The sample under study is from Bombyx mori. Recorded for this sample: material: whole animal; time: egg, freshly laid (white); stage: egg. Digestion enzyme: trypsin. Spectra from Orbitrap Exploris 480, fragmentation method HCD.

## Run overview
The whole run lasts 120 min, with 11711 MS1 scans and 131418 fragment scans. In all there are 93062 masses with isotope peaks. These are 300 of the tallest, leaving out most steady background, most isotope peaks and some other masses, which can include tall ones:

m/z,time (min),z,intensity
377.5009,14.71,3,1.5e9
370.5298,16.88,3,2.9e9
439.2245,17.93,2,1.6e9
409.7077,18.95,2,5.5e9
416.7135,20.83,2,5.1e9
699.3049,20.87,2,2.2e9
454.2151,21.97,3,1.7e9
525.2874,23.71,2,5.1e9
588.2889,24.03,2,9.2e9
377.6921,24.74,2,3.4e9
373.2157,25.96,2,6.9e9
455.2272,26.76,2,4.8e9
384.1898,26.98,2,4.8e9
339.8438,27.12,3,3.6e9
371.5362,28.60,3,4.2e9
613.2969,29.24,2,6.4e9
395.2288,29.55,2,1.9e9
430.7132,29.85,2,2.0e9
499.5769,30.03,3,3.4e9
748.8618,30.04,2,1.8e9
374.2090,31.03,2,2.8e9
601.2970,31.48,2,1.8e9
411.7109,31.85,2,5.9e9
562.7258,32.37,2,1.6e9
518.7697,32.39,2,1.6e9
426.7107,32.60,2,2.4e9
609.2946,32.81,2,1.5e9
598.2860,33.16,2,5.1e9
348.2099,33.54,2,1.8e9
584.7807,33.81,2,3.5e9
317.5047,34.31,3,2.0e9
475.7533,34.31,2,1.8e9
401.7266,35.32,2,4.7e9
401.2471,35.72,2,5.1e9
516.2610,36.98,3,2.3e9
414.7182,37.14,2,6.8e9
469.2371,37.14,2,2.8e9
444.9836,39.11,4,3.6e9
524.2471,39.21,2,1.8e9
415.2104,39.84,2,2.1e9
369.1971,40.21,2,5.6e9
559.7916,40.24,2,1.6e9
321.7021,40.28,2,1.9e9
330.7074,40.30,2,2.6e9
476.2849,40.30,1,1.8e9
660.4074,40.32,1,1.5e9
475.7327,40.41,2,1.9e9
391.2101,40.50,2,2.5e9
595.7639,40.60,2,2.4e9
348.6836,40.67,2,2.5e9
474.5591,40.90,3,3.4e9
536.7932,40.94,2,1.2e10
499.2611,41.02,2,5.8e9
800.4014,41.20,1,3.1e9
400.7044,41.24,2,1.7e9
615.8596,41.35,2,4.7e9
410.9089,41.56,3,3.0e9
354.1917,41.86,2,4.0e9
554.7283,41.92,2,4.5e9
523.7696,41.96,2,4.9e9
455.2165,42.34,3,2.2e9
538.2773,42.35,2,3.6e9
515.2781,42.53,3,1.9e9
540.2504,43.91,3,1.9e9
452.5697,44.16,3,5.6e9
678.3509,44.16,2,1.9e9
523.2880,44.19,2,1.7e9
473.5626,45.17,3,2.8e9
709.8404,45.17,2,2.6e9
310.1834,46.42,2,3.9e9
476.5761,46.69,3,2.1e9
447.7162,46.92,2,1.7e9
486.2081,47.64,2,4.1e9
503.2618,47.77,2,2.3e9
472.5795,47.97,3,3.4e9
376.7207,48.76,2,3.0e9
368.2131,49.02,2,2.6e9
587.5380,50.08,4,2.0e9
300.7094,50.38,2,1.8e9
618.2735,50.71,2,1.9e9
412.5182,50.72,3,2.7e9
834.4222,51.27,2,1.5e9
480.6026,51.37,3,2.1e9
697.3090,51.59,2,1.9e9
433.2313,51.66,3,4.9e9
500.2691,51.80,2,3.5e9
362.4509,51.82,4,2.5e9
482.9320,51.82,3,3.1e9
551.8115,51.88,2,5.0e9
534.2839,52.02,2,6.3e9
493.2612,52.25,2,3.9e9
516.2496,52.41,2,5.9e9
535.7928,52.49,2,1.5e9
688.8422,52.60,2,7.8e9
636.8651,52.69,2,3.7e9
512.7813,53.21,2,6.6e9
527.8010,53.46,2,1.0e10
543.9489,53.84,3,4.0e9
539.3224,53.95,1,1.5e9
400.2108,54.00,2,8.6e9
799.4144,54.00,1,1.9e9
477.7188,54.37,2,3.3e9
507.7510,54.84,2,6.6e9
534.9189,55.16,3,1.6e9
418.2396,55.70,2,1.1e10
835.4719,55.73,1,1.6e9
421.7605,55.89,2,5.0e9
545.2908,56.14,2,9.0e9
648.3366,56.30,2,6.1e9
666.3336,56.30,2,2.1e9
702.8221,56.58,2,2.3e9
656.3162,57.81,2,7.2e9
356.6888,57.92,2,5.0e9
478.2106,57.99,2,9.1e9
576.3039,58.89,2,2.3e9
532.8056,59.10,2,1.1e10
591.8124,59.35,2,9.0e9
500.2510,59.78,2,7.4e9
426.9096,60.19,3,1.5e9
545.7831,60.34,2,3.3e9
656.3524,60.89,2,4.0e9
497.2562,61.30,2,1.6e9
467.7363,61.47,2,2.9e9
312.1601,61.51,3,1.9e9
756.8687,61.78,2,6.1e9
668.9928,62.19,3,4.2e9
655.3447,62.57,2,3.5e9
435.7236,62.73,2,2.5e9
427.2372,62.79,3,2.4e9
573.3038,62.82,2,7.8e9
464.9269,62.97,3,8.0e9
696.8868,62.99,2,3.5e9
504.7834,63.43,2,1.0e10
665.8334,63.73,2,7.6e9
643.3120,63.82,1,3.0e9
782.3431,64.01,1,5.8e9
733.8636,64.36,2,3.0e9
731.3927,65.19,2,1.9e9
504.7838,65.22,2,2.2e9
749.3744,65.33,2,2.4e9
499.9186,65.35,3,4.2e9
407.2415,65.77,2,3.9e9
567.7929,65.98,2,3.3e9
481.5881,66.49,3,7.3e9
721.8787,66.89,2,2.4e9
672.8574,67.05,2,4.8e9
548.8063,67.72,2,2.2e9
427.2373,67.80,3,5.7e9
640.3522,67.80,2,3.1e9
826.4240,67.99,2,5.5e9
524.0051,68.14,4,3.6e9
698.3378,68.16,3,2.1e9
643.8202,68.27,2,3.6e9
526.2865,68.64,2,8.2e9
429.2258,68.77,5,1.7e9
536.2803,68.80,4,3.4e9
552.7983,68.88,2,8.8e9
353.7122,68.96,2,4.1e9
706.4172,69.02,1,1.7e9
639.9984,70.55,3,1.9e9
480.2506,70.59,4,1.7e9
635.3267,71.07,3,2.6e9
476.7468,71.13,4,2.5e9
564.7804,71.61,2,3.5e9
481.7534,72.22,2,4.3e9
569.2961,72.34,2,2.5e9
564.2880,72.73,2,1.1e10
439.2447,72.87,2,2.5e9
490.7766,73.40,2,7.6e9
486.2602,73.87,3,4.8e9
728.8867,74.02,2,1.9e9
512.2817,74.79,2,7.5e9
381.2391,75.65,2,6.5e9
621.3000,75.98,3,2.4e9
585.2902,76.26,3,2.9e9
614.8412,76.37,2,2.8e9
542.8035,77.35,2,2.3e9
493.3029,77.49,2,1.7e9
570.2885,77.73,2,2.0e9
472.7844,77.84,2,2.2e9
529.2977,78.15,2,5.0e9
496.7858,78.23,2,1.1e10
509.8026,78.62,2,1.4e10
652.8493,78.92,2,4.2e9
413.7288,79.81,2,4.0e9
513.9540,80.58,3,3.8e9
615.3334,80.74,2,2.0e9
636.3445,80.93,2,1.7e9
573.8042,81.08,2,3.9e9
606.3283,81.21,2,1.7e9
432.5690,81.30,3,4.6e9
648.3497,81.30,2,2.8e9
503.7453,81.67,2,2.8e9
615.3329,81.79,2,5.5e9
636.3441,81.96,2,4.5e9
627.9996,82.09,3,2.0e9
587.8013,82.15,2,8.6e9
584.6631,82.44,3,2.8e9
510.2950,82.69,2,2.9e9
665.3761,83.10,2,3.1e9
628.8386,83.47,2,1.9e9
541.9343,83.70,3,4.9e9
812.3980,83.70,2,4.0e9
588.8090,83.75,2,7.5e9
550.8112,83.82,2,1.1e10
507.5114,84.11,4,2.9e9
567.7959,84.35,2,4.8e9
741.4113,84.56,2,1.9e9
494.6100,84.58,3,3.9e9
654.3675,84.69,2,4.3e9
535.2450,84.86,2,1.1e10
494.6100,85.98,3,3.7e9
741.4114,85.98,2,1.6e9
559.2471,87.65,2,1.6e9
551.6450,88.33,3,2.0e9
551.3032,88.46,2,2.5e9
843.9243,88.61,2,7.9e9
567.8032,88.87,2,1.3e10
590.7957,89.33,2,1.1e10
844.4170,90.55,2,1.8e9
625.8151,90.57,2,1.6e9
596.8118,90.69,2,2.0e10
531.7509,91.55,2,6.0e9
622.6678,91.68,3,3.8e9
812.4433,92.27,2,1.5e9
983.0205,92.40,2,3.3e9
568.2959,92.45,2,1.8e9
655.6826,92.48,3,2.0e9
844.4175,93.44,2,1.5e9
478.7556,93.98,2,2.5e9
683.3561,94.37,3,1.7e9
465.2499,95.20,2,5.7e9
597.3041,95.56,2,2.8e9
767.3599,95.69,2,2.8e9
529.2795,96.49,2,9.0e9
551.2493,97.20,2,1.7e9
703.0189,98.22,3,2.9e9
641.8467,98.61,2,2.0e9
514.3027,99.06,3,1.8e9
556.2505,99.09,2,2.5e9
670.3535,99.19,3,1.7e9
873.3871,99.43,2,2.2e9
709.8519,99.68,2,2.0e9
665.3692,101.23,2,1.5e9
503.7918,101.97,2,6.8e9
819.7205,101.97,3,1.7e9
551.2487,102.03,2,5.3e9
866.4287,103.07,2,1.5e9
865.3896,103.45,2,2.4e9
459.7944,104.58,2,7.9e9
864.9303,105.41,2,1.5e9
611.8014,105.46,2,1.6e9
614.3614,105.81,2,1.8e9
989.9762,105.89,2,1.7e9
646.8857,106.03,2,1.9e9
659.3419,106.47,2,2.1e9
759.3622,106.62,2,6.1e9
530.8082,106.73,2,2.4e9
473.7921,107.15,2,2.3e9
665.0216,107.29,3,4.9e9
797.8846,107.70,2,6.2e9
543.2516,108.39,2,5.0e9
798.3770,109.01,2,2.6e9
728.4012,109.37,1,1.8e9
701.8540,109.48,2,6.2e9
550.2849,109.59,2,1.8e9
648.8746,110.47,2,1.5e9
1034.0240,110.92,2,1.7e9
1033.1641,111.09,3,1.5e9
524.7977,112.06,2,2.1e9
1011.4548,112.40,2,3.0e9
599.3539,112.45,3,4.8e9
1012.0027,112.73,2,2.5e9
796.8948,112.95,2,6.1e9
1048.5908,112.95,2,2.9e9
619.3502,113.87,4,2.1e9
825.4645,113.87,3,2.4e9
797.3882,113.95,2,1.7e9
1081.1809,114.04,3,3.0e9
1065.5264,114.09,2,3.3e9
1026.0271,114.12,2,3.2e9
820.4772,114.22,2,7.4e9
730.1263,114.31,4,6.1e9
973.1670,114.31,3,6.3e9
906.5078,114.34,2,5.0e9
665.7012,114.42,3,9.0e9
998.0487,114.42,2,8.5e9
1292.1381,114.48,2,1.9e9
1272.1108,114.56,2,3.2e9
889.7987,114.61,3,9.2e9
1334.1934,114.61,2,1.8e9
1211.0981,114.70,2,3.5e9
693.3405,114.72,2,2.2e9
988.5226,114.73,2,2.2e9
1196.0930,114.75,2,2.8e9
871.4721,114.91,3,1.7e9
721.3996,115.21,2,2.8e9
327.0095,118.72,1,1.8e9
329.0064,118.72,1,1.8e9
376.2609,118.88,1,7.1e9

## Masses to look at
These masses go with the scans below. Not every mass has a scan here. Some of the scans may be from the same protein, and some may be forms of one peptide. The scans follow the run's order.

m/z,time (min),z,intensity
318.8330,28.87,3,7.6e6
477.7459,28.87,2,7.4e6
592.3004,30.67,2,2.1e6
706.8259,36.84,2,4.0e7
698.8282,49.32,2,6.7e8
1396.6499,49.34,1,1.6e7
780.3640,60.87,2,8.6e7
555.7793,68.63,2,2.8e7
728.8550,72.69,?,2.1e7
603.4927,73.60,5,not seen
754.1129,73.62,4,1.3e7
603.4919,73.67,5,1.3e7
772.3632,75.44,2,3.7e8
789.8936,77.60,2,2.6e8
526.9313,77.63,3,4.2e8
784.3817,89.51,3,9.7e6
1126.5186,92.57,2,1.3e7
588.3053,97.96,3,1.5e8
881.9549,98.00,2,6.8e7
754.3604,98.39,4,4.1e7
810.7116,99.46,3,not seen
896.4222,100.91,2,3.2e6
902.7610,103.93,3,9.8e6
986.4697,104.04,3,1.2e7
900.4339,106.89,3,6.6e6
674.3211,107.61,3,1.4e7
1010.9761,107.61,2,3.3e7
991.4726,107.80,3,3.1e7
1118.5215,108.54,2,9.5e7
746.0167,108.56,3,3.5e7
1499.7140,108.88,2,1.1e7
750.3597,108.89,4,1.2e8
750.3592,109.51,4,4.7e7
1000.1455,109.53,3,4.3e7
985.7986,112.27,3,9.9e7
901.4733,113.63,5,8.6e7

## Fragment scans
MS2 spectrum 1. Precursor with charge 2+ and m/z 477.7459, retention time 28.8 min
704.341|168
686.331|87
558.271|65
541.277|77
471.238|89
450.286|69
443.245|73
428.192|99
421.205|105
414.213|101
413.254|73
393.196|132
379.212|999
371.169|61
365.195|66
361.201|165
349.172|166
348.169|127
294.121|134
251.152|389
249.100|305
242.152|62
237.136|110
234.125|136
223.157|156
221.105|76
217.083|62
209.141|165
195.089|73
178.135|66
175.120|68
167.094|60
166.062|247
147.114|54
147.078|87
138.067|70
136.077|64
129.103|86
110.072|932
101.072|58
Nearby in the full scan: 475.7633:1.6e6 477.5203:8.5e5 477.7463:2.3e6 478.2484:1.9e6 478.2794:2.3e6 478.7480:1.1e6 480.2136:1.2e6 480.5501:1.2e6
Ion assignments: y1 = 147.078 | y3 = 371.169 | y4 = 428.192 | y5 = 541.277 | y6 = 704.341 | y7++ = 421.205 | b2 = 251.152 | b3 = 414.213 | y2-NH3 = 217.083 | y6-H2O = 686.331 | a2 = 223.157 | internal HYIG = 471.238 | immonium Q = 101.072 | immonium H = 110.072 | immonium Y = 136.077
Peptide candidates: {"LHYIGHSQ": "99%"}

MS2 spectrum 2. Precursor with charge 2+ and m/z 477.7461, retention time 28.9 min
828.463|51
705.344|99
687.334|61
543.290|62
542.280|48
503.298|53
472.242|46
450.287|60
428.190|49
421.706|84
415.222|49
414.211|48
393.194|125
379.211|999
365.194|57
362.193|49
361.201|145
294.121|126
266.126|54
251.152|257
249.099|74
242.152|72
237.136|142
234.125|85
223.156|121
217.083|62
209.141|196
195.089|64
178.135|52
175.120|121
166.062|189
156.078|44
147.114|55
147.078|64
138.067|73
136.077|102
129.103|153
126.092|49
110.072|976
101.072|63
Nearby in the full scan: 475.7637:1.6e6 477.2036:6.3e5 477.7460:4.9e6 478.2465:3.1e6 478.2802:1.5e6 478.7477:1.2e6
Ion assignments: y1 = 147.078 | y4 = 428.190 | b2 = 251.152 | b3 = 414.211 | y2-NH3 = 217.083 | a2 = 223.156 | immonium Q = 101.072 | immonium H = 110.072 | immonium Y = 136.077
Peptide candidates: {"LHYIGHSQ": "35%", "anything else": "65%"}

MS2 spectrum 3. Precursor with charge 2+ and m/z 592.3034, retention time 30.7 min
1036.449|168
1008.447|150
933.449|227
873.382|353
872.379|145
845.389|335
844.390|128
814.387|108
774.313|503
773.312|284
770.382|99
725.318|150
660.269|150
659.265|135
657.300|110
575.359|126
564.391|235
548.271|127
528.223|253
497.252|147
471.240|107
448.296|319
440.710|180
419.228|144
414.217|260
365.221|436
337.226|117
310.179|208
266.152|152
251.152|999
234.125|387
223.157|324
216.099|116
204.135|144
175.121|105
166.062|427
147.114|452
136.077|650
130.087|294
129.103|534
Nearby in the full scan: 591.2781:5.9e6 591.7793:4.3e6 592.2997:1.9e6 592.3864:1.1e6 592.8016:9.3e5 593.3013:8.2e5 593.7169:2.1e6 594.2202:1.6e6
Relative to scan 1, the neutral mass is about 229.12 Da heavier. Shared peaks include scan 1's b2 and b3. Shifted by that mass: scan 1's y4 to 657.300 (y7 here), y5 to 770.382 (y8 here), y6 to 933.449 (y9 here).
Ion assignments: y7 = 657.300 | y8 = 770.382 | y9 = 933.449 | b2 = 251.152 | b3 = 414.217 | b9++ = 497.252 | a2 = 223.157 | internal HYIG = 471.240 | immonium Y = 136.077
Peptide candidates: {"LHYIGHSQGAT": "65%", "anything else": "35%"}

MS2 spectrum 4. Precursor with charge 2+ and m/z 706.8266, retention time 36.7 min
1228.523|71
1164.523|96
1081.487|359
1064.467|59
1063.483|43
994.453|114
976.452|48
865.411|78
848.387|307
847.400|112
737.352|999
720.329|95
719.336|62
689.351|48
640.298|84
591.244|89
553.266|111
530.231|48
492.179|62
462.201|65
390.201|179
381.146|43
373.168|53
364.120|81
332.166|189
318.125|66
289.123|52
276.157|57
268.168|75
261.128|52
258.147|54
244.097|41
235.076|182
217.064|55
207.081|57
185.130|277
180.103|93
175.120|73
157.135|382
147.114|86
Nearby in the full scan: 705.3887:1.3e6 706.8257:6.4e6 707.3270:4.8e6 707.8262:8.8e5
Ion assignments: y1 = 147.114 | y2 = 276.157 | y3 = 390.201 | y4 = 553.266 | y5 = 640.298 | y6 = 737.352 | y7 = 865.411 | y8 = 994.453 | y9 = 1081.487 | y10 = 1228.523 | b2 = 185.130 | b3 = 332.166 | y2-H2O = 258.147 | y6-H2O = 719.336 | y6-NH3 = 720.329 | y7-H2O = 847.400 | y7-NH3 = 848.387 | y8-H2O = 976.452 | y9-H2O = 1063.483 | y9-NH3 = 1064.467 | y10-CH4SO = 1164.523 | b3-CH4SO = 268.168 | b5-H2O = 530.231 | a2 = 157.135 | internal M[+15.9949]S-CO = 207.081 | internal M[+15.9949]S-H2O = 217.064 | internal M[+15.9949]S = 235.076 | internal NE = 244.097 | internal LM[+15.9949] = 261.128 | internal M[+15.9949]SE = 364.120 | internal PSYN = 462.201 | internal M[+15.9949]SEQ = 492.179 | internal PSYNE = 591.244
Peptide candidates: {"ALM[+15.9949]SEQPSYNEK": "99%"}

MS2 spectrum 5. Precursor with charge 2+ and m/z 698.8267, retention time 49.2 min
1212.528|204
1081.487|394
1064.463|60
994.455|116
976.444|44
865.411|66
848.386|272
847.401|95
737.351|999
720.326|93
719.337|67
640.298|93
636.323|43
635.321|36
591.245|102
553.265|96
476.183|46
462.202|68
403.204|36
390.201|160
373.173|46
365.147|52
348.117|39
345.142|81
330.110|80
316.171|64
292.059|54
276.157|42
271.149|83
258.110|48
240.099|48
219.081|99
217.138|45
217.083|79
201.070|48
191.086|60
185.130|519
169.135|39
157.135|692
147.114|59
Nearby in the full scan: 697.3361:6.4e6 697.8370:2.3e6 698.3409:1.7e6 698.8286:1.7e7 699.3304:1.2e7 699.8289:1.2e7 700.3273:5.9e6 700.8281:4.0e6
Against scan 4, the neutral mass is about 16.00 Da lighter. Recurring here: scan 4's y2, y3, y4, y5, y6, y7, y8 and y9. Shifted by that mass: that scan's b3 to 316.171, y10 to 1212.528.
Ion assignments: y1 = 147.114 | y2 = 276.157 | y3 = 390.201 | y4 = 553.265 | y5 = 640.298 | y6 = 737.351 | y7 = 865.411 | y8 = 994.455 | y9 = 1081.487 | y10 = 1212.528 | b2 = 185.130 | b3 = 316.171 | b4 = 403.204 | y3-NH3 = 373.173 | y6-H2O = 719.337 | y6-NH3 = 720.326 | y7-H2O = 847.401 | y7-NH3 = 848.386 | y8-H2O = 976.444 | y9-NH3 = 1064.463 | a2 = 157.135 | internal MS-CO = 191.086 | internal MS-H2O = 201.070 | internal SE = 217.083 | internal MS = 219.081 | internal EQ-H2O = 240.099 | internal EQ = 258.110 | internal SEQ = 345.142 | internal SYN = 365.147 | internal PSYN = 462.202 | internal MSEQ = 476.183 | internal PSYNE = 591.245
Peptide candidates: {"ALMSEQPSYNEK": "99%"}

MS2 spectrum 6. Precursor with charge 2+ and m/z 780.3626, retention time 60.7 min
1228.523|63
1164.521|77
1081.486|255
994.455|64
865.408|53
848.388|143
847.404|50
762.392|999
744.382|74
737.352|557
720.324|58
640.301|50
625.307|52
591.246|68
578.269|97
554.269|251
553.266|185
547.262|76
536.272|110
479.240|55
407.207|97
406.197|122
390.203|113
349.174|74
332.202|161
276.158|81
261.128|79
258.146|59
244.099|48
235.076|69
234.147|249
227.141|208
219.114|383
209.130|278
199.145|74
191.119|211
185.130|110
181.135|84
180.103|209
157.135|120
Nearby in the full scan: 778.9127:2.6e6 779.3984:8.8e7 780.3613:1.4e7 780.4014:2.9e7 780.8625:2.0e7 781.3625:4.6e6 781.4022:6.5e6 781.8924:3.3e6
Relative to scan 4, the neutral mass is about 147.07 Da heavier. Shared peaks include scan 4's y3, y4, y5, y6, y7, y8, y9 and y10. Shifted by that mass: that scan's b2 to 332.202 (b3 here), b3 to 479.240 (b4 here).
Ion assignments: y2 = 276.158 | y3 = 390.203 | y4 = 553.266 | y5 = 640.301 | y6 = 737.352 | y7 = 865.408 | y8 = 994.455 | y9 = 1081.486 | y10 = 1228.523 | b2 = 219.114 | b3 = 332.202 | b4 = 479.240 | y2-H2O = 258.146 | y6-NH3 = 720.324 | y7-H2O = 847.404 | y7-NH3 = 848.388 | y10-CH4SO = 1164.521 | a2 = 191.119 | internal AL-CO = 157.135 | internal AL = 185.130 | internal M[+15.9949]S = 235.076 | internal LM[+15.9949] = 261.128 | internal PSYNE = 591.246
Peptide candidates: {"FALM[+15.9949]SEQPSYNEK": "99%"}

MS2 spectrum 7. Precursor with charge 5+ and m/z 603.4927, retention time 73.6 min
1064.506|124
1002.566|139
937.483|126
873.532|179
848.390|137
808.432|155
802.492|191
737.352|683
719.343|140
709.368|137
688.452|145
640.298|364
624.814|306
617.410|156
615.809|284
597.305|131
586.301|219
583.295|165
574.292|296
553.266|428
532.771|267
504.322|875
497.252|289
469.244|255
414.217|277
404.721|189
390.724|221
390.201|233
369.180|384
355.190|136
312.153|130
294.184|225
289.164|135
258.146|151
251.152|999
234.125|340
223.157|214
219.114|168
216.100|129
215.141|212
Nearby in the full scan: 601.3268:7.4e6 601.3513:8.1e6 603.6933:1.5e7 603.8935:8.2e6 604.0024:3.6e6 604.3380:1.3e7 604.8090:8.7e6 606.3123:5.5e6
Ion assignments: none made
Peptide candidates: not identified

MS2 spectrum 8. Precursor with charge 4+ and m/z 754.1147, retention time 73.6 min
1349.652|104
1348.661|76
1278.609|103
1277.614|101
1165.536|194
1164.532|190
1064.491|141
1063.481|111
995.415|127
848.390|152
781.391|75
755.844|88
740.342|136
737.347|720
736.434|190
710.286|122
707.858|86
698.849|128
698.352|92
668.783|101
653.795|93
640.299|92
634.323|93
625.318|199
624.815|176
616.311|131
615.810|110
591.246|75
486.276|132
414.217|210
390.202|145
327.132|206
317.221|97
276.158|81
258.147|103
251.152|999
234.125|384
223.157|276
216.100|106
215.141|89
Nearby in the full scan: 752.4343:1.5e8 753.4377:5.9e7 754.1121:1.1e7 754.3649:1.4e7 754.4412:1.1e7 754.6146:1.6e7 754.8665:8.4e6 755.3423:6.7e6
Ion assignments: none made
Peptide candidates: no reliable match

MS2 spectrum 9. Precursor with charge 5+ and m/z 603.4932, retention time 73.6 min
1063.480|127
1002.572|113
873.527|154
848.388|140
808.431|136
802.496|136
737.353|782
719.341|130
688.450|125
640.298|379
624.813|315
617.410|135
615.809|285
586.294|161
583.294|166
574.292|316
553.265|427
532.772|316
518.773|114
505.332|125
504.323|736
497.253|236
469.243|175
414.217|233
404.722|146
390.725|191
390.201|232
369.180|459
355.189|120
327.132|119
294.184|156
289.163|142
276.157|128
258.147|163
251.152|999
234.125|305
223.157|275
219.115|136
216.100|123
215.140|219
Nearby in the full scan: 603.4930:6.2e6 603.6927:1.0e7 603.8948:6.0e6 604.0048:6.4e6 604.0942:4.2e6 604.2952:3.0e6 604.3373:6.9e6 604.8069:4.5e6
Ion assignments: none made
Peptide candidates: unidentified

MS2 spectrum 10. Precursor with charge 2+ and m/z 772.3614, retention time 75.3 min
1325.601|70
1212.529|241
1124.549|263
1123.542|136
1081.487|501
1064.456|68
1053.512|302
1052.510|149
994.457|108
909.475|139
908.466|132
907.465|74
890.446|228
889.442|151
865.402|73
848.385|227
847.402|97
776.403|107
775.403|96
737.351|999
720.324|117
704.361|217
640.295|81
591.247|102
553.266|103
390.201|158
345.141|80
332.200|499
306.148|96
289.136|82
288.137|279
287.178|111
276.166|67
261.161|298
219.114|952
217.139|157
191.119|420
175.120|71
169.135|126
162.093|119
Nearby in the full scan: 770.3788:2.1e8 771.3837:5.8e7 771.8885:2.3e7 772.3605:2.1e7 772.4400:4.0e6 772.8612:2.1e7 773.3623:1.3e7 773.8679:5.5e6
Compared with scan 6, this peptide measures about 16.00 Da lighter. Recurring here: that scan's b2, b3, y3, y4, y5, y6, y8 and y9. Moved by the same mass: that scan's y10 to 1212.529.
Ion assignments: y3 = 390.201 | y4 = 553.266 | y5 = 640.295 | y6 = 737.351 | y8 = 994.457 | y9 = 1081.487 | y10 = 1212.529 | b2 = 219.114 | b3 = 332.200 | y6-NH3 = 720.324 | y7-H2O = 847.402 | y7-NH3 = 848.385 | y9-NH3 = 1064.456 | a2 = 191.119 | internal SEQ = 345.141 | internal PSYNE = 591.247
Peptide candidates: {"FALMSEQPSYNEK": "99%"}

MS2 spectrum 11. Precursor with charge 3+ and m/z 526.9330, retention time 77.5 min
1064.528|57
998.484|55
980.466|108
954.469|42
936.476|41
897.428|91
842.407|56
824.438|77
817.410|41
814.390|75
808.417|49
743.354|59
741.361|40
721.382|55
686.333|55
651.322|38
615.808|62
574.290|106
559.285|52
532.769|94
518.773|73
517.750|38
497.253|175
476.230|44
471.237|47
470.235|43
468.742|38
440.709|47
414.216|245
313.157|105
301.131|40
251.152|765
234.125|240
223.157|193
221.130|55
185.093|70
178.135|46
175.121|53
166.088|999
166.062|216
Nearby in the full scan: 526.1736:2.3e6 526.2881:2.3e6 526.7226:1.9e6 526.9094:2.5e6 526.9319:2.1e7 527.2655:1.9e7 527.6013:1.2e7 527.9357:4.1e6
Ion assignments: y1 = 166.088 | y2 = 313.157 | b2 = 251.152 | b3 = 414.216 | b6 = 721.382 | b7 = 808.417 | b8 = 936.476 | b8++ = 468.742 | b9++ = 497.253 | b10 = 1064.528 | b10++ = 532.769 | b11-H2O++ = 574.290 | a2 = 223.157 | internal HY = 301.131 | internal HYIG = 471.237
Peptide candidates: {"LHYIGHSQGATTFF": "99%"}

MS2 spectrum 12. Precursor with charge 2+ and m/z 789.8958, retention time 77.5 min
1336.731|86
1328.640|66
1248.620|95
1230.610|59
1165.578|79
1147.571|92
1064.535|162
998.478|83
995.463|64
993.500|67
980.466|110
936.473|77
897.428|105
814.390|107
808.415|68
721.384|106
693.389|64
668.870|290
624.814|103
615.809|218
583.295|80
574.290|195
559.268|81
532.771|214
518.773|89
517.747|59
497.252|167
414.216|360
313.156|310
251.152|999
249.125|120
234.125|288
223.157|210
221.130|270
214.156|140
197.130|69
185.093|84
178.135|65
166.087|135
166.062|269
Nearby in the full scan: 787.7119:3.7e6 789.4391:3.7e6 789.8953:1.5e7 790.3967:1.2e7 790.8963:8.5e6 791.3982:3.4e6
The same neutral mass as scan 11, at another charge and at about the same time. The peaks in common include that scan's b6, b7, b8, b9++, b10, b10++, y1 and y2.
Ion assignments: y1 = 166.087 | y2 = 313.156 | y9 = 995.463 | y12 = 1328.640 | b2 = 251.152 | b3 = 414.216 | b6 = 721.384 | b7 = 808.415 | b8 = 936.473 | b9 = 993.500 | b9++ = 497.252 | b10 = 1064.535 | b10++ = 532.771 | b11 = 1165.578 | b11++ = 583.295 | b11-H2O = 1147.571 | b11-H2O++ = 574.290 | b12-H2O = 1248.620 | b12-H2O++ = 624.814 | a2 = 223.157 | a6 = 693.389 | internal TF-CO = 221.130 | internal TF = 249.125
Peptide candidates: {"LHYIGHSQGATTFF": "99%"}

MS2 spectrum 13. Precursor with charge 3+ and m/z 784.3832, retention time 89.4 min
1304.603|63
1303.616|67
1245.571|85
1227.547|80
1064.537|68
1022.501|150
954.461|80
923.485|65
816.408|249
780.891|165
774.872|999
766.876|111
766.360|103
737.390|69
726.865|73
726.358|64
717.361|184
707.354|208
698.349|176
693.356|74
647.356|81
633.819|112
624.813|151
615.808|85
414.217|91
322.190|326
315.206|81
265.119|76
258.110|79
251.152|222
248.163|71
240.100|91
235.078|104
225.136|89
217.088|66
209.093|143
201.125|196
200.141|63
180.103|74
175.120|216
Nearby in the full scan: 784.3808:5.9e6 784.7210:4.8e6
Compared with scan 11, the neutral mass is about 772.35 Da heavier. The peaks in common include that scan's b2, b3 and b10.
Ion assignments: b2 = 251.152 | b3 = 414.217 | b10 = 1064.537 | b12++ = 633.819 | b13++ = 707.354 | b14++ = 780.891 | b15++ = 816.408 | b12-H2O++ = 624.813 | b13-H2O++ = 698.349
Peptide candidates: {"LHYIGHSQGATTFFALM[+15.9949]SEQP": "80%", "LHYIGHSQGATTFFALMSEQP[+15.9949]": "10%"}
The doubt is over which residue is modified.

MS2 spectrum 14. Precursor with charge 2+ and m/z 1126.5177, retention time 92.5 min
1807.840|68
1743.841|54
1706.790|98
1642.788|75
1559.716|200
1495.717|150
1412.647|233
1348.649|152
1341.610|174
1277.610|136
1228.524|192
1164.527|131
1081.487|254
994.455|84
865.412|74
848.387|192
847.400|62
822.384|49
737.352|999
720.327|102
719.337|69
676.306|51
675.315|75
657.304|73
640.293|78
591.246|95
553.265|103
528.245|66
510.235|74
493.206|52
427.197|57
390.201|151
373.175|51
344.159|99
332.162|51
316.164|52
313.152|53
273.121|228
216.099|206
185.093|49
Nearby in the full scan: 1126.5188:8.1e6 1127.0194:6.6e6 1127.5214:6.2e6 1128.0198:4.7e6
Compared with scan 6, this peptide measures about 692.31 Da heavier. The peaks in common include scan 6's y3, y4, y5, y6, y7, y8, y9 and y10.
Ion assignments: y3 = 390.201 | y4 = 553.265 | y5 = 640.293 | y6 = 737.352 | y7 = 865.412 | y8 = 994.455 | y9 = 1081.487 | y10 = 1228.524 | y11 = 1341.610 | y12 = 1412.647 | y13 = 1559.716 | y14 = 1706.790 | y15 = 1807.840 | b2 = 216.099 | b3 = 273.121 | b4 = 344.159 | y3-NH3 = 373.175 | y6-H2O = 719.337 | y6-NH3 = 720.327 | y7-H2O = 847.400 | y7-NH3 = 848.387 | y10-CH4SO = 1164.527 | y11-CH4SO = 1277.610 | y12-CH4SO = 1348.649 | y13-CH4SO = 1495.717 | y14-CH4SO = 1642.788 | y15-CH4SO = 1743.841 | b5-H2O = 427.197 | b6-H2O = 528.245 | b7-H2O = 675.315 | b8-H2O = 822.384 | a4 = 316.164 | internal PS = 185.093 | internal QPS = 313.152 | internal PSYNE = 591.246
Peptide candidates: {"SQGATTFFALM[+15.9949]SEQPSYNEK": "99%"}

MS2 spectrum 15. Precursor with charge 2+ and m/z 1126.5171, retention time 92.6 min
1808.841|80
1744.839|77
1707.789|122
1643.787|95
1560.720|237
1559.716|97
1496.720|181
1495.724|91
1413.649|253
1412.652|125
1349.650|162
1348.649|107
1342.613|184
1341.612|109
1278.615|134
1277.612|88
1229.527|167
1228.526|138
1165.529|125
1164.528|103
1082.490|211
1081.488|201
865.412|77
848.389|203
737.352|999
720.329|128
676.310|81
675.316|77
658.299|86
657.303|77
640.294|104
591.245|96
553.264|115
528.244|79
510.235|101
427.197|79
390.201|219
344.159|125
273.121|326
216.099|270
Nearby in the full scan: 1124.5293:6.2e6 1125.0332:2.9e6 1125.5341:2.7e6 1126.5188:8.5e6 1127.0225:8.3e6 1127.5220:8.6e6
The same precursor as scan 14 and at about the same time. The peaks in common include that scan's y5, y6, y7, y9, y10, y11, y12 and y13.
Ion assignments: y3 = 390.201 | y4 = 553.264 | y5 = 640.294 | y6 = 737.352 | y7 = 865.412 | y9 = 1081.488 | y10 = 1228.526 | y11 = 1341.612 | y12 = 1412.652 | y13 = 1559.716 | b2 = 216.099 | b3 = 273.121 | b4 = 344.159 | y6-NH3 = 720.329 | y7-NH3 = 848.389 | y10-CH4SO = 1164.528 | y11-CH4SO = 1277.612 | y12-CH4SO = 1348.649 | y13-CH4SO = 1495.724 | b5-H2O = 427.197 | b6-H2O = 528.244 | b7-H2O = 675.316 | internal PSYNE = 591.245 | y9 isotope = 1082.490 | y10-CH4SO isotope = 1165.529 | y10 isotope = 1229.527 | y11-CH4SO isotope = 1278.615 | y12-CH4SO isotope = 1349.650
Peptide candidates: {"SQGATTFFALM[+15.9949]SEQPSYNEK": "99%"}

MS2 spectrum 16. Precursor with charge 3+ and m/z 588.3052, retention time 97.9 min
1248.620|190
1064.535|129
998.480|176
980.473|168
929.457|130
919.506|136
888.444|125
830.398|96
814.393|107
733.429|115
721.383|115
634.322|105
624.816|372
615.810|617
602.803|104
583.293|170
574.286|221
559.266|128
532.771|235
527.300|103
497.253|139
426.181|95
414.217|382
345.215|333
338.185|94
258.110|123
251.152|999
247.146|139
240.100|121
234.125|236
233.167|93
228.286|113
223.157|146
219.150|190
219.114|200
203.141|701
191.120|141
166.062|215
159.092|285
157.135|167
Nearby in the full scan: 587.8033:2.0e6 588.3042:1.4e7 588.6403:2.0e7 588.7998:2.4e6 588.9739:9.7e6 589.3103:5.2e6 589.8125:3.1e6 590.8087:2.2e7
Relative to scan 11, this peptide measures about 184.12 Da heavier. Shared peaks include that scan's b2, b3, b6, b9++, b10 and b10++.
Ion assignments: y2 = 203.141 | b2 = 251.152 | b3 = 414.217 | b4 = 527.300 | b6 = 721.383 | b9++ = 497.253 | b10 = 1064.535 | b10++ = 532.771 | b11++ = 583.293 | b11-H2O++ = 574.286 | b12-H2O = 1248.620 | b12-H2O++ = 624.816 | a2 = 223.157 | internal FA-CO = 191.120 | internal FA = 219.114
Peptide candidates: {"LHYIGHSQGATTFFAL": "99%"}

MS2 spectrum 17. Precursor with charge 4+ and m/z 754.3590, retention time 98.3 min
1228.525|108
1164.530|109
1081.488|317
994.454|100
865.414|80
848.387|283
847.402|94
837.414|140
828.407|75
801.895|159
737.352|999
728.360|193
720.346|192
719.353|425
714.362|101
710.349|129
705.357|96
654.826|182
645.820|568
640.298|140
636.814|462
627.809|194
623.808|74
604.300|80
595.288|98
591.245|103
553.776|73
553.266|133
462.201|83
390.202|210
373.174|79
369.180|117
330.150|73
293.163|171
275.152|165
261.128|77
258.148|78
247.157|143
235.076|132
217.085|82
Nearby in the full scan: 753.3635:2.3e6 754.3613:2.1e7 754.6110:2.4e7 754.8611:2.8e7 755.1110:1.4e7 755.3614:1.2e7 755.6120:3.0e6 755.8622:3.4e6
Against scan 14, this peptide measures about 762.39 Da heavier. The peaks in common include that scan's y3, y4, y5, y6, y7, y8, y9 and y10.
Ion assignments: y3 = 390.202 | y4 = 553.266 | y5 = 640.298 | y6 = 737.352 | y6++ = 369.180 | y7 = 865.414 | y8 = 994.454 | y9 = 1081.488 | y10 = 1228.525 | b2 = 293.163 | b10++ = 553.776 | b11++ = 604.300 | b12++ = 654.826 | b13++ = 728.360 | b14++ = 801.895 | b15++ = 837.414 | y2-H2O = 258.148 | y3-NH3 = 373.174 | y7-H2O = 847.402 | y7-NH3 = 848.387 | y10-CH4SO = 1164.530 | b2-H2O = 275.152 | b12-H2O++ = 645.820 | b13-H2O++ = 719.353 | b15-H2O++ = 828.407 | internal SE = 217.085 | internal M[+15.9949]S = 235.076 | internal LM[+15.9949] = 261.128 | internal PSYN = 462.201 | internal PSYNE = 591.245
Peptide candidates: {"[+42.0106]-LHYIGHSQGATTFFALM[+15.9949]SEQPSYNEK": "80%", "anything else": "20%"}

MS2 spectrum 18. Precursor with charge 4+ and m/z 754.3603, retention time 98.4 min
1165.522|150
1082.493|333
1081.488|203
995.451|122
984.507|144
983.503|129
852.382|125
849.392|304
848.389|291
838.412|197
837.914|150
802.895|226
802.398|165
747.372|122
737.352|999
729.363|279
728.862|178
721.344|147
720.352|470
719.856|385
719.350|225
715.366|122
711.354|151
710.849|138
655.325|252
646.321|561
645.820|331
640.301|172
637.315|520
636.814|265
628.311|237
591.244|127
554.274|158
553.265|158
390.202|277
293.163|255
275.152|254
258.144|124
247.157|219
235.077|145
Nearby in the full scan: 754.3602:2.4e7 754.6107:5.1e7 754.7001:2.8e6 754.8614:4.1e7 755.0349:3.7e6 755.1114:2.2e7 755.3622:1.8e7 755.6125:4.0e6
Ion assignments: y3 = 390.202 | y4 = 553.265 | y5 = 640.301 | y6 = 737.352 | y9 = 1081.488 | b2 = 293.163 | y2-H2O = 258.144 | y7-NH3 = 848.389 | b2-H2O = 275.152 | b12-H2O++ = 645.820 | internal PSYNE = 591.244 | y7-NH3 isotope = 849.392
Peptide candidates: {"[+42.0106]-LHYIGHSQGATTFFALM[+15.9949]SEQPSYNEK": "35%", "anything else": "65%"}

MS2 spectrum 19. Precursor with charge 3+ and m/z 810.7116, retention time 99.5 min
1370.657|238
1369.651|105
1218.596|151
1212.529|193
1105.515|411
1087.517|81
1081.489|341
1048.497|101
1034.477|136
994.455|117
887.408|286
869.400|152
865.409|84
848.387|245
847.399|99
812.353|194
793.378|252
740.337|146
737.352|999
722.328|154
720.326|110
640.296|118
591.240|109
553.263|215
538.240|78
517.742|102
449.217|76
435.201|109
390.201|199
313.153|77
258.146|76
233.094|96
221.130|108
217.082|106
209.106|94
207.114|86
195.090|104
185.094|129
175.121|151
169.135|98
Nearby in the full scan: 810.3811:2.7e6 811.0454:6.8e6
Compared with scan 10, the neutral mass is about 886.40 Da heavier. Recurring here: that scan's y3, y4, y5, y6, y8, y9 and y10. Moved by the same mass: scan 10's b2 to 1105.515 (b11 here), b3 to 1218.596 (b12 here).
Ion assignments: y3 = 390.201 | y4 = 553.263 | y5 = 640.296 | y6 = 737.352 | y7 = 865.409 | y8 = 994.455 | y9 = 1081.489 | y10 = 1212.529 | b2 = 195.090 | b6 = 538.240 | b8 = 740.337 | b9 = 887.408 | b10 = 1034.477 | b10++ = 517.742 | b11 = 1105.515 | b12 = 1218.596 | b16++ = 847.399 | y2-H2O = 258.146 | y6-NH3 = 720.326 | y7-NH3 = 848.387 | b8-H2O = 722.328 | b9-H2O = 869.400 | b9-H2O++ = 435.201 | internal PS = 185.094 | internal SE = 217.082 | internal QPS = 313.153
Peptide candidates: {"GHSQGATTFFALMSEQPSYNEK": "99%"}

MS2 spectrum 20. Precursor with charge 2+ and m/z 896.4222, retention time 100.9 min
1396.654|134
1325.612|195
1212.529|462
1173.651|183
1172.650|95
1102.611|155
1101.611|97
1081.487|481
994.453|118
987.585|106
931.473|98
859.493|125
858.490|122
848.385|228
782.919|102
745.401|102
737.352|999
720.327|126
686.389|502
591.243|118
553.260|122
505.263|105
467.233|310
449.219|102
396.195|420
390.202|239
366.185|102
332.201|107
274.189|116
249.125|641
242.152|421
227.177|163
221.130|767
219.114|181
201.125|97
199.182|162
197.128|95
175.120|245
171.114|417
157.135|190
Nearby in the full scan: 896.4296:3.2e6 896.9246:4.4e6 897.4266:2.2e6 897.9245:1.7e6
Relative to scan 10, the neutral mass is about 248.12 Da heavier. The peaks in common include that scan's y3, y4, y6, y8, y9 and y10. Moved by the same mass: that scan's b2 to 467.233 (b4 here).
Ion assignments: y3 = 390.202 | y4 = 553.260 | y6 = 737.352 | y8 = 994.453 | y9 = 1081.487 | y10 = 1212.529 | y11 = 1325.612 | y12 = 1396.654 | b2 = 249.125 | b3 = 396.195 | b4 = 467.233 | y6-NH3 = 720.327 | y7-NH3 = 848.385 | b4-H2O = 449.219 | a2 = 221.130 | internal FA = 219.114 | internal FAL = 332.201 | internal FFA = 366.185 | internal PSYNE = 591.243
Peptide candidates: {"TFFALMSEQPSYNEK": "99%"}

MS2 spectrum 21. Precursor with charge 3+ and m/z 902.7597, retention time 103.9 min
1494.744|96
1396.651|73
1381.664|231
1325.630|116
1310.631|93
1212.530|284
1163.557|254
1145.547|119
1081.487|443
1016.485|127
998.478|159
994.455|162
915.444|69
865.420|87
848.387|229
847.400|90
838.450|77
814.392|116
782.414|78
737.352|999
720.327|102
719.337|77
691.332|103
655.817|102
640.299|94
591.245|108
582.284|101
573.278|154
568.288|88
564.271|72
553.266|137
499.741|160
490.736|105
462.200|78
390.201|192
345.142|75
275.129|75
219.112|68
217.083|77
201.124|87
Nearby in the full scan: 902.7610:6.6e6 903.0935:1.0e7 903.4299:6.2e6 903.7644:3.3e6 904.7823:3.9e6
Against scan 19, this peptide measures about 276.14 Da heavier. Recurring here: that scan's y3, y4, y5, y6, y8, y9 and y10. Moved by the same mass, divided by the ion's charge: that scan's b6 to 814.392 (b8 here), b8 to 1016.485 (b10 here), b9 to 1163.557 (b11 here), b10 to 1310.631 (b12 here), b10++ to 655.817 (b12++ here).
Ion assignments: y3 = 390.201 | y4 = 553.266 | y5 = 640.299 | y6 = 737.352 | y8 = 994.455 | y9 = 1081.487 | y10 = 1212.530 | y12 = 1396.651 | b8 = 814.392 | b9 = 915.444 | b10 = 1016.485 | b11 = 1163.557 | b11++ = 582.284 | b12 = 1310.631 | b12++ = 655.817 | b13 = 1381.664 | b13++ = 691.332 | b14 = 1494.744 | y6-H2O = 719.337 | y6-NH3 = 720.327 | y7-H2O = 847.400 | y7-NH3 = 848.387 | b10-H2O = 998.478 | b10-H2O++ = 499.741 | b11-H2O = 1145.547 | b11-H2O++ = 573.278 | internal SE = 217.083 | internal SEQ = 345.142 | internal PSYN = 462.200 | internal PSYNE = 591.245
Peptide candidates: {"YIGHSQGATTFFALMSEQPSYNEK": "99%"}

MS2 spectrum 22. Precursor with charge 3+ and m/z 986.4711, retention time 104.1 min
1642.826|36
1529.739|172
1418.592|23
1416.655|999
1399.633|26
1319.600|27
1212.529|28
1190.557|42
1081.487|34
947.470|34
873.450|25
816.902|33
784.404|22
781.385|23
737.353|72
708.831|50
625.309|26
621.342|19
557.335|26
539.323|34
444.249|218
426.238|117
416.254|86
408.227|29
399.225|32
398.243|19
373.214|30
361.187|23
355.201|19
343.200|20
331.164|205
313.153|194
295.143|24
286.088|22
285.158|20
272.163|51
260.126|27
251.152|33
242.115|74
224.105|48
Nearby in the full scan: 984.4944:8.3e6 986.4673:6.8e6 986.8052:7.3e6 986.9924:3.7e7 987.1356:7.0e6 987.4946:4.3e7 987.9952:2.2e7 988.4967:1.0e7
Against scan 21, this peptide measures about 251.13 Da heavier. Recurring here: scan 21's y6, y9 and y10. Shifted by that mass, divided by the ion's charge: scan 21's b12++ to 781.385 (b14++ here), b13++ to 816.902 (b15++ here).
Ion assignments: y6 = 737.353 | y9 = 1081.487 | y10 = 1212.529 | b2 = 251.152 | b14++ = 781.385 | b15++ = 816.902 | b16++ = 873.450 | b12-H2O++ = 625.309
Peptide candidates: {"LHYIGHSQ[+0.9840]GATTFFALMSEQPSYNEK": "75%", "anything else": "25%"}

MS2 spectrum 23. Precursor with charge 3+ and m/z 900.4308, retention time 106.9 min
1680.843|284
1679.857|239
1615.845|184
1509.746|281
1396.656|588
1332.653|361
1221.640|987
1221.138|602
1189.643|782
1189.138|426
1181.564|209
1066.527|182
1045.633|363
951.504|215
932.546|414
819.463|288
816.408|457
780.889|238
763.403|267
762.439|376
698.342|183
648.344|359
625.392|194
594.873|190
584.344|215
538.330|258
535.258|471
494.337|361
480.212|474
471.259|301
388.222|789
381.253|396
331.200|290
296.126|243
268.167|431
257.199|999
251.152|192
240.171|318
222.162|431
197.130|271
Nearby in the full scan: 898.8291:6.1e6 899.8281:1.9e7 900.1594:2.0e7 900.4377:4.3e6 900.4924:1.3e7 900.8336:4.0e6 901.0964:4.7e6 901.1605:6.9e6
Ion assignments: y2 = 296.126 | y4 = 480.212 | b2 = 251.152 | b14++ = 780.889 | b15++ = 816.408 | b13-H2O++ = 698.342
Peptide candidates: {"LHYIGHSQGATTFFALMSEQPSYN": "60%", "anything else": "40%"}

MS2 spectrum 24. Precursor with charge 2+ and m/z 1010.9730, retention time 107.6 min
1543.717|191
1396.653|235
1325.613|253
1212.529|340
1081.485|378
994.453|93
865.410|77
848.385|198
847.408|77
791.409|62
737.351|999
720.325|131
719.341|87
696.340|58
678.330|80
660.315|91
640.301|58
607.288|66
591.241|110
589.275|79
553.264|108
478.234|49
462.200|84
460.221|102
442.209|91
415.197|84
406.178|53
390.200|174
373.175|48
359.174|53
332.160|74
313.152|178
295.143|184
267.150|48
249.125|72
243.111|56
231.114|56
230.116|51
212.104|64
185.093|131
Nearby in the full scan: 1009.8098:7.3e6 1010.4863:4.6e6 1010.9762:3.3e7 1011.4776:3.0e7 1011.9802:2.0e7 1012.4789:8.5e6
Compared with scan 20, this peptide measures about 229.10 Da heavier. Recurring here: that scan's y3, y4, y6, y8, y9, y10, y11 and y12. Shifted by that mass: scan 20's b2 to 478.234 (b5 here), b4 to 696.340 (b7 here).
Ion assignments: y3 = 390.200 | y4 = 553.264 | y5 = 640.301 | y6 = 737.351 | y7 = 865.410 | y8 = 994.453 | y9 = 1081.485 | y10 = 1212.529 | y11 = 1325.613 | y12 = 1396.653 | y13 = 1543.717 | b3 = 230.116 | b5 = 478.234 | b7 = 696.340 | y3-NH3 = 373.175 | y6-H2O = 719.341 | y6-NH3 = 720.325 | y7-H2O = 847.408 | y7-NH3 = 848.385 | b3-H2O = 212.104 | b4-H2O = 313.152 | b5-H2O = 460.221 | b6-H2O = 607.288 | b7-H2O = 678.330 | b8-H2O = 791.409 | internal PS = 185.093 | internal TF-H2O = 231.114 | internal TF = 249.125 | internal FF-CO = 267.150 | internal FF = 295.143 | internal PSYN = 462.200 | internal PSYNE = 591.241
Peptide candidates: {"GATTFFALMSEQPSYNEK": "98%"}

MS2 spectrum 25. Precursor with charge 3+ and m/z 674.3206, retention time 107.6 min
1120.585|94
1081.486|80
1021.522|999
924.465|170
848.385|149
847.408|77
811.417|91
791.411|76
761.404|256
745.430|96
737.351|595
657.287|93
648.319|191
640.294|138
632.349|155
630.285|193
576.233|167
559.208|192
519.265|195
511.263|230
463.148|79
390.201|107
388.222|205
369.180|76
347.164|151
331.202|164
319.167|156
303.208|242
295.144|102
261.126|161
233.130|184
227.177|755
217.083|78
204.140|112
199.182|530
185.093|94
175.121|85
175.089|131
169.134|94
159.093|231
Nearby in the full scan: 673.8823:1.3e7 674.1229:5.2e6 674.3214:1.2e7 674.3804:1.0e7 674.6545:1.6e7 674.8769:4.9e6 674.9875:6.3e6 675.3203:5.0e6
Same neutral mass as scan 24, in a different charge state and at about the same time. Recurring here: that scan's y3, y5, y6 and y9.
Ion assignments: y3 = 390.201 | y5 = 640.294 | y6 = 737.351 | y6++ = 369.180 | y9 = 1081.486 | y7-NH3 = 848.385 | b8-H2O = 791.411
Peptide candidates: {"GATTFFALMSEQPSYNEK": "60%", "anything else": "40%"}

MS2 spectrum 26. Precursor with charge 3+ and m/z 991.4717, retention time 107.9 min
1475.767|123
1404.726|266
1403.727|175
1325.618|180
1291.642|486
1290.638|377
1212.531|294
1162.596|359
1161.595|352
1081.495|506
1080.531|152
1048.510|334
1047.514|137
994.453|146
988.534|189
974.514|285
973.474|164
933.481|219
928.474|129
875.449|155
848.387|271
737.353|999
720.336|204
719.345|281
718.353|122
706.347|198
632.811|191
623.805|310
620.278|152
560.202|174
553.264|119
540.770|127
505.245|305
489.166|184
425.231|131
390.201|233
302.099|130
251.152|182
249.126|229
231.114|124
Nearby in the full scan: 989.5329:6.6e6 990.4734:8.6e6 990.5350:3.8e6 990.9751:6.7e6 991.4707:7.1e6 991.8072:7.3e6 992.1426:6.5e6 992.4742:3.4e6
Ion assignments: y3 = 390.201 | y4 = 553.264 | y6 = 737.353 | y8 = 994.453 | y9 = 1081.495 | y10 = 1212.531 | y11 = 1325.618 | b2 = 251.152 | b10 = 1080.531 | b10++ = 540.770 | y6-H2O = 719.345 | y7-NH3 = 848.387 | b12-H2O++ = 632.811 | b13-H2O++ = 706.347 | internal TF-H2O = 231.114 | internal TF = 249.126
Peptide candidates: {"LHYIGH[+15.9949]SQGATTFFALMSEQPSYNEK": "35%", "anything else": "65%"}

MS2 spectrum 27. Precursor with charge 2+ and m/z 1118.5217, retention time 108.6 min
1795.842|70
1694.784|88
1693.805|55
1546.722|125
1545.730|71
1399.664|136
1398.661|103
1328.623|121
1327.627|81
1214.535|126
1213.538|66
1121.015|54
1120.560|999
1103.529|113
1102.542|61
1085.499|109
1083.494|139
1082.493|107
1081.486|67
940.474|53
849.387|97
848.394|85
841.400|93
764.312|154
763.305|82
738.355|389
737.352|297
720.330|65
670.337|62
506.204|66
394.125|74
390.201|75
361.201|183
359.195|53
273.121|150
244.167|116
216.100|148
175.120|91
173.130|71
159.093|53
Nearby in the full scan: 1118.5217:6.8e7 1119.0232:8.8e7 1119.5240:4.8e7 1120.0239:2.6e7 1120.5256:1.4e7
Compared with scan 15, the neutral mass is about 15.99 Da lighter. Shared peaks include scan 15's b2, b3, y3, y6 and y9.
Ion assignments: y3 = 390.201 | y6 = 737.352 | y9 = 1081.486 | b2 = 216.100 | b3 = 273.121 | y6-NH3 = 720.330
Peptide candidates: {"SQGATTFFALMSEQPSYNEK": "85%", "anything else": "15%"}

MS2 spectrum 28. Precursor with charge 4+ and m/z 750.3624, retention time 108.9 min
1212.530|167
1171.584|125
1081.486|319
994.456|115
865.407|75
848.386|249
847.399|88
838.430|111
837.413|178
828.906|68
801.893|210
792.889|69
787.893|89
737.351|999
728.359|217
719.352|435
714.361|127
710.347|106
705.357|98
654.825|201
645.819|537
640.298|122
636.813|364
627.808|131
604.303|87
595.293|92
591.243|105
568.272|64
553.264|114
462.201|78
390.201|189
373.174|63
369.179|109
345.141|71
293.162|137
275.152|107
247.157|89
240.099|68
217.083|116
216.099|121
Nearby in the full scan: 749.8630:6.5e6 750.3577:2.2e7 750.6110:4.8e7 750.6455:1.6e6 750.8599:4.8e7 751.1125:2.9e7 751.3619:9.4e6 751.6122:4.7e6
Compared with scan 21, the neutral mass is about 292.16 Da heavier. Recurring here: scan 21's y3, y4, y5, y6, y8, y9 and y10. Moved by the same mass, divided by the ion's charge: that scan's b11++ to 728.359 (b13++ here), b12++ to 801.893 (b14++ here), b13++ to 837.413 (b15++ here).
Ion assignments: y3 = 390.201 | y4 = 553.264 | y5 = 640.298 | y6 = 737.351 | y6++ = 369.179 | y7 = 865.407 | y8 = 994.456 | y9 = 1081.486 | y10 = 1212.530 | b2 = 293.162 | b11++ = 604.303 | b12++ = 654.825 | b13++ = 728.359 | b14++ = 801.893 | b15++ = 837.413 | y3-NH3 = 373.174 | y7-H2O = 847.399 | y7-NH3 = 848.386 | b2-H2O = 275.152 | b11-H2O++ = 595.293 | b12-H2O++ = 645.819 | b13-H2O++ = 719.352 | b14-H2O++ = 792.889 | b15-NH3++ = 828.906 | internal SQ = 216.099 | internal SE = 217.083 | internal SEQ = 345.141 | internal PSYN = 462.201 | internal PSYNE = 591.243
Peptide candidates: {"[+42.0106]-LHYIGHSQGATTFFALMSEQPSYNEK": "75%", "anything else": "25%"}

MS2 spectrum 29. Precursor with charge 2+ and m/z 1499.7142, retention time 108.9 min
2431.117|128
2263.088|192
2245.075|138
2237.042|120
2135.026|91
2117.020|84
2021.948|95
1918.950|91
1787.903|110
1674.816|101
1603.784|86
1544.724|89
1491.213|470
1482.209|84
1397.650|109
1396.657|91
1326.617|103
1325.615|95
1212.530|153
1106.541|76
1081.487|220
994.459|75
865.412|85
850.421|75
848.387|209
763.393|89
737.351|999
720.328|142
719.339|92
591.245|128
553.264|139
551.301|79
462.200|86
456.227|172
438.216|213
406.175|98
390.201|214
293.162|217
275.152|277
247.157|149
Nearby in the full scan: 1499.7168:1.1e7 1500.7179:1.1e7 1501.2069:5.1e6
Compared with scan 21, this peptide measures about 292.16 Da heavier. The peaks in common include scan 21's y3, y4, y6, y8, y9, y10 and y12. Shifted by that mass: that scan's b8 to 1106.541 (b10 here).
Ion assignments: y3 = 390.201 | y4 = 553.264 | y6 = 737.351 | y7 = 865.412 | y8 = 994.459 | y9 = 1081.487 | y10 = 1212.530 | y11 = 1325.615 | y12 = 1396.657 | b2 = 293.162 | b3 = 456.227 | b6 = 763.393 | b7 = 850.421 | b10 = 1106.541 | y6-H2O = 719.339 | y6-NH3 = 720.328 | y7-NH3 = 848.387 | b2-H2O = 275.152 | b3-H2O = 438.216 | b4-H2O = 551.301 | b20-NH3 = 2245.075 | p-NH3++ = 1491.213 | internal PSYN = 462.200 | internal PSYNE = 591.245 | y11 isotope = 1326.617 | y12 isotope = 1397.650
Peptide candidates: {"[+42.0106]-LHYIGHSQGATTFFALMSEQPSYNEK": "85%", "anything else": "15%"}

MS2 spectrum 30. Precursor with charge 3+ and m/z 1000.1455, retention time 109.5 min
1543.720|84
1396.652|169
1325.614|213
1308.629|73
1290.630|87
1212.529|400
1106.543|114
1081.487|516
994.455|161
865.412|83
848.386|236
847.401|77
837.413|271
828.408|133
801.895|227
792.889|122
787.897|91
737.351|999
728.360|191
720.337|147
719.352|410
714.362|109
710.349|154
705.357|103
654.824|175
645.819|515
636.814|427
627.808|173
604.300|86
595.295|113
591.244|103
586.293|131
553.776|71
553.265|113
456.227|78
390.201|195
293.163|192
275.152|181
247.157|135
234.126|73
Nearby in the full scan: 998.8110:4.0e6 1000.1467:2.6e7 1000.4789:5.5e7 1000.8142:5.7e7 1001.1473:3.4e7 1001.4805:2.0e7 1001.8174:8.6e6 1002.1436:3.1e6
Same neutral mass as scan 29, in a different charge state. The peaks in common include that scan's y4, y6, y7, y8, y9, y10, y11 and y12.
Ion assignments: y3 = 390.201 | y4 = 553.265 | y6 = 737.351 | y7 = 865.412 | y8 = 994.455 | y9 = 1081.487 | y10 = 1212.529 | y11 = 1325.614 | y12 = 1396.652 | y13 = 1543.720 | b2 = 293.163 | b3 = 456.227 | b10 = 1106.543 | b10++ = 553.776 | b11++ = 604.300 | b12++ = 654.824 | b13++ = 728.360 | b14++ = 801.895 | b15++ = 837.413 | y7-H2O = 847.401 | y7-NH3 = 848.386 | b2-H2O = 275.152 | b11-H2O++ = 595.295 | b12-H2O = 1290.630 | b12-H2O++ = 645.819 | b13-H2O++ = 719.352 | b14-H2O++ = 792.889 | b15-H2O++ = 828.408 | internal PSYNE = 591.244
Peptide candidates: {"[+42.0106]-LHYIGHSQGATTFFALMSEQPSYNEK": "85%", "anything else": "15%"}

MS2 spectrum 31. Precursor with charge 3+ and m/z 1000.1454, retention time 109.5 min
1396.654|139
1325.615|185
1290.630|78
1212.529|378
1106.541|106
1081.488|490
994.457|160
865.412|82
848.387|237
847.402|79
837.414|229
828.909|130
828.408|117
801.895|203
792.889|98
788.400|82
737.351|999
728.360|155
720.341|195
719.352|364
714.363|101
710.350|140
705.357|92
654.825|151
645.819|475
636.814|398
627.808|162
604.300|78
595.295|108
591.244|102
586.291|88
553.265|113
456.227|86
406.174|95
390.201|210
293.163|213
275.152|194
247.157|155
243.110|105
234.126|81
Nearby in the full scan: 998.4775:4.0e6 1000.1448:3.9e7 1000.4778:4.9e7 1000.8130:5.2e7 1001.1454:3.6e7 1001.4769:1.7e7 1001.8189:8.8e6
Same precursor as scan 30 and at about the same time. Shared peaks include that scan's y4, y6, y7, y8, y9, y10, y11 and y12.
Ion assignments: y3 = 390.201 | y4 = 553.265 | y6 = 737.351 | y7 = 865.412 | y8 = 994.457 | y9 = 1081.488 | y10 = 1212.529 | y11 = 1325.615 | y12 = 1396.654 | b2 = 293.163 | b3 = 456.227 | b10 = 1106.541 | b11++ = 604.300 | b12++ = 654.825 | b13++ = 728.360 | b14++ = 801.895 | b15++ = 837.414 | y7-H2O = 847.402 | y7-NH3 = 848.387 | b2-H2O = 275.152 | b11-H2O++ = 595.295 | b12-H2O = 1290.630 | b12-H2O++ = 645.819 | b13-H2O++ = 719.352 | b14-H2O++ = 792.889 | b15-H2O++ = 828.408 | internal PSYNE = 591.244 | b15-H2O++ isotope = 828.909
Peptide candidates: {"[+42.0106]-LHYIGHSQGATTFFALMSEQPSYNEK": "85%", "anything else": "15%"}

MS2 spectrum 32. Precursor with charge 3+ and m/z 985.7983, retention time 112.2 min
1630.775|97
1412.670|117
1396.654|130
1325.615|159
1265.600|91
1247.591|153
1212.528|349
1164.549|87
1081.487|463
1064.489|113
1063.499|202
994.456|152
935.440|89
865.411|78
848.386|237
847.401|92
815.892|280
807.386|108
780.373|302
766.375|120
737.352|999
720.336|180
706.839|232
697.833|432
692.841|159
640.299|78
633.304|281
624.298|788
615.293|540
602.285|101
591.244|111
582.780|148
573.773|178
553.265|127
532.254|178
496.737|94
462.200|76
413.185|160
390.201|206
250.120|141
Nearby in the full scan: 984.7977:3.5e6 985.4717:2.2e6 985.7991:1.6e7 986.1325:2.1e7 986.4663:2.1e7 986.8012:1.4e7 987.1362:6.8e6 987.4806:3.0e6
Ion assignments: y3 = 390.201 | y4 = 553.265 | y5 = 640.299 | y6 = 737.352 | y7 = 865.411 | y8 = 994.456 | y9 = 1081.487 | y10 = 1212.528 | y11 = 1325.615 | y12 = 1396.654 | b8 = 935.440 | b9++ = 496.737 | b10 = 1063.499 | b10++ = 532.254 | b11 = 1164.549 | b11++ = 582.780 | b12 = 1265.600 | b12++ = 633.304 | b13 = 1412.670 | b13++ = 706.839 | b14++ = 780.373 | b15 = 1630.775 | b15++ = 815.892 | y7-H2O = 847.401 | y7-NH3 = 848.386 | b11-H2O++ = 573.773 | b12-H2O = 1247.591 | b12-H2O++ = 624.298 | b13-H2O++ = 697.833 | b15-NH3++ = 807.386 | internal PSYN = 462.200 | internal PSYNE = 591.244
Peptide candidates: {"LH[+15.9949]YIGHSQ[-17.0265]GATTFFALMSEQPSYNEK": "40%", "anything else": "60%"}

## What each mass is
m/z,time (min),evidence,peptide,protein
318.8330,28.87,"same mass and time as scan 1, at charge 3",LHYIGHSQ,Egg-specific protein (Q17219)
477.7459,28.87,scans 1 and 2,LHYIGHSQ,Egg-specific protein (Q17219)
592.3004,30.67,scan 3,LHYIGHSQGAT (uncertain),"Egg-specific protein (Q17219), if the peptide is right"
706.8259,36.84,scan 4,ALM[+15.9949]SEQPSYNEK,Egg-specific protein (Q17219)
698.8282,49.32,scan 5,ALMSEQPSYNEK,Egg-specific protein (Q17219)
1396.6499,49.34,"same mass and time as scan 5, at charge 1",ALMSEQPSYNEK,Egg-specific protein (Q17219)
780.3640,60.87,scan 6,FALM[+15.9949]SEQPSYNEK,Egg-specific protein (Q17219)
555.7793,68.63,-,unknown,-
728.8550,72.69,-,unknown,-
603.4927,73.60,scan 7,unknown,-
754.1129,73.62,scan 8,unknown,-
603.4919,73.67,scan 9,unknown,-
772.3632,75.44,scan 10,FALMSEQPSYNEK,Egg-specific protein (Q17219)
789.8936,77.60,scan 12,LHYIGHSQGATTFF,Egg-specific protein (Q17219)
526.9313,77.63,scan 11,LHYIGHSQGATTFF,Egg-specific protein (Q17219)
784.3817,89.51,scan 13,LHYIGHSQGATTFFALM[+15.9949]SEQP (site uncertain),Egg-specific protein (Q17219)
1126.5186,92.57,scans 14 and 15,SQGATTFFALM[+15.9949]SEQPSYNEK,Egg-specific protein (Q17219)
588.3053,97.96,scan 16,LHYIGHSQGATTFFAL,Egg-specific protein (Q17219)
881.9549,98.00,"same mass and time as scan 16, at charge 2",LHYIGHSQGATTFFAL,Egg-specific protein (Q17219)
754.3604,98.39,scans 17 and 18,[+42.0106]-LHYIGHSQGATTFFALM[+15.9949]SEQPSYNEK (uncertain),"Egg-specific protein (Q17219), if the peptide is right"
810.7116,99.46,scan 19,GHSQGATTFFALMSEQPSYNEK,Egg-specific protein (Q17219)
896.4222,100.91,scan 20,TFFALMSEQPSYNEK,Egg-specific protein (Q17219)
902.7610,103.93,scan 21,YIGHSQGATTFFALMSEQPSYNEK,Egg-specific protein (Q17219)
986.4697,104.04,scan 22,LHYIGHSQ[+0.9840]GATTFFALMSEQPSYNEK (uncertain),"Egg-specific protein (Q17219), if the peptide is right"
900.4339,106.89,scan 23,LHYIGHSQGATTFFALMSEQPSYN (uncertain),"Egg-specific protein (Q17219), if the peptide is right"
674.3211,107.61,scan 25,GATTFFALMSEQPSYNEK (uncertain),"Egg-specific protein (Q17219), if the peptide is right"
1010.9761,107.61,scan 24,GATTFFALMSEQPSYNEK,Egg-specific protein (Q17219)
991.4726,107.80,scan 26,LHYIGH[+15.9949]SQGATTFFALMSEQPSYNEK (only a guess),"Egg-specific protein (Q17219), if the peptide is right"
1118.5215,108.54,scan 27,SQGATTFFALMSEQPSYNEK,Egg-specific protein (Q17219)
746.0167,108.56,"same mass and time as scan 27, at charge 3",SQGATTFFALMSEQPSYNEK,Egg-specific protein (Q17219)
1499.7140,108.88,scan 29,[+42.0106]-LHYIGHSQGATTFFALMSEQPSYNEK,Egg-specific protein (Q17219)
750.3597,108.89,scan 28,[+42.0106]-LHYIGHSQGATTFFALMSEQPSYNEK (uncertain),"Egg-specific protein (Q17219), if the peptide is right"
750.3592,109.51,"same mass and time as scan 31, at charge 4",[+42.0106]-LHYIGHSQGATTFFALMSEQPSYNEK,Egg-specific protein (Q17219)
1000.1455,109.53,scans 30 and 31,[+42.0106]-LHYIGHSQGATTFFALMSEQPSYNEK,Egg-specific protein (Q17219)
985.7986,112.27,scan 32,LH[+15.9949]YIGHSQ[-17.0265]GATTFFALMSEQPSYNEK (only a guess),"Egg-specific protein (Q17219), if the peptide is right"
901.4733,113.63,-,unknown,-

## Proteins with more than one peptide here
- Scans 1, 4, 5, 6, 10, 11, 12, 13, 14, 15, 16, 19, 20, 21, 24, 27, 29, 30 and 31: 12 peptides of Egg-specific protein (693022, Q17219). These scans cover residues 322-347 of its 559 residues. Scans 2, 3, 17, 18, 22, 23, 25, 26, 28 and 32 may belong here too.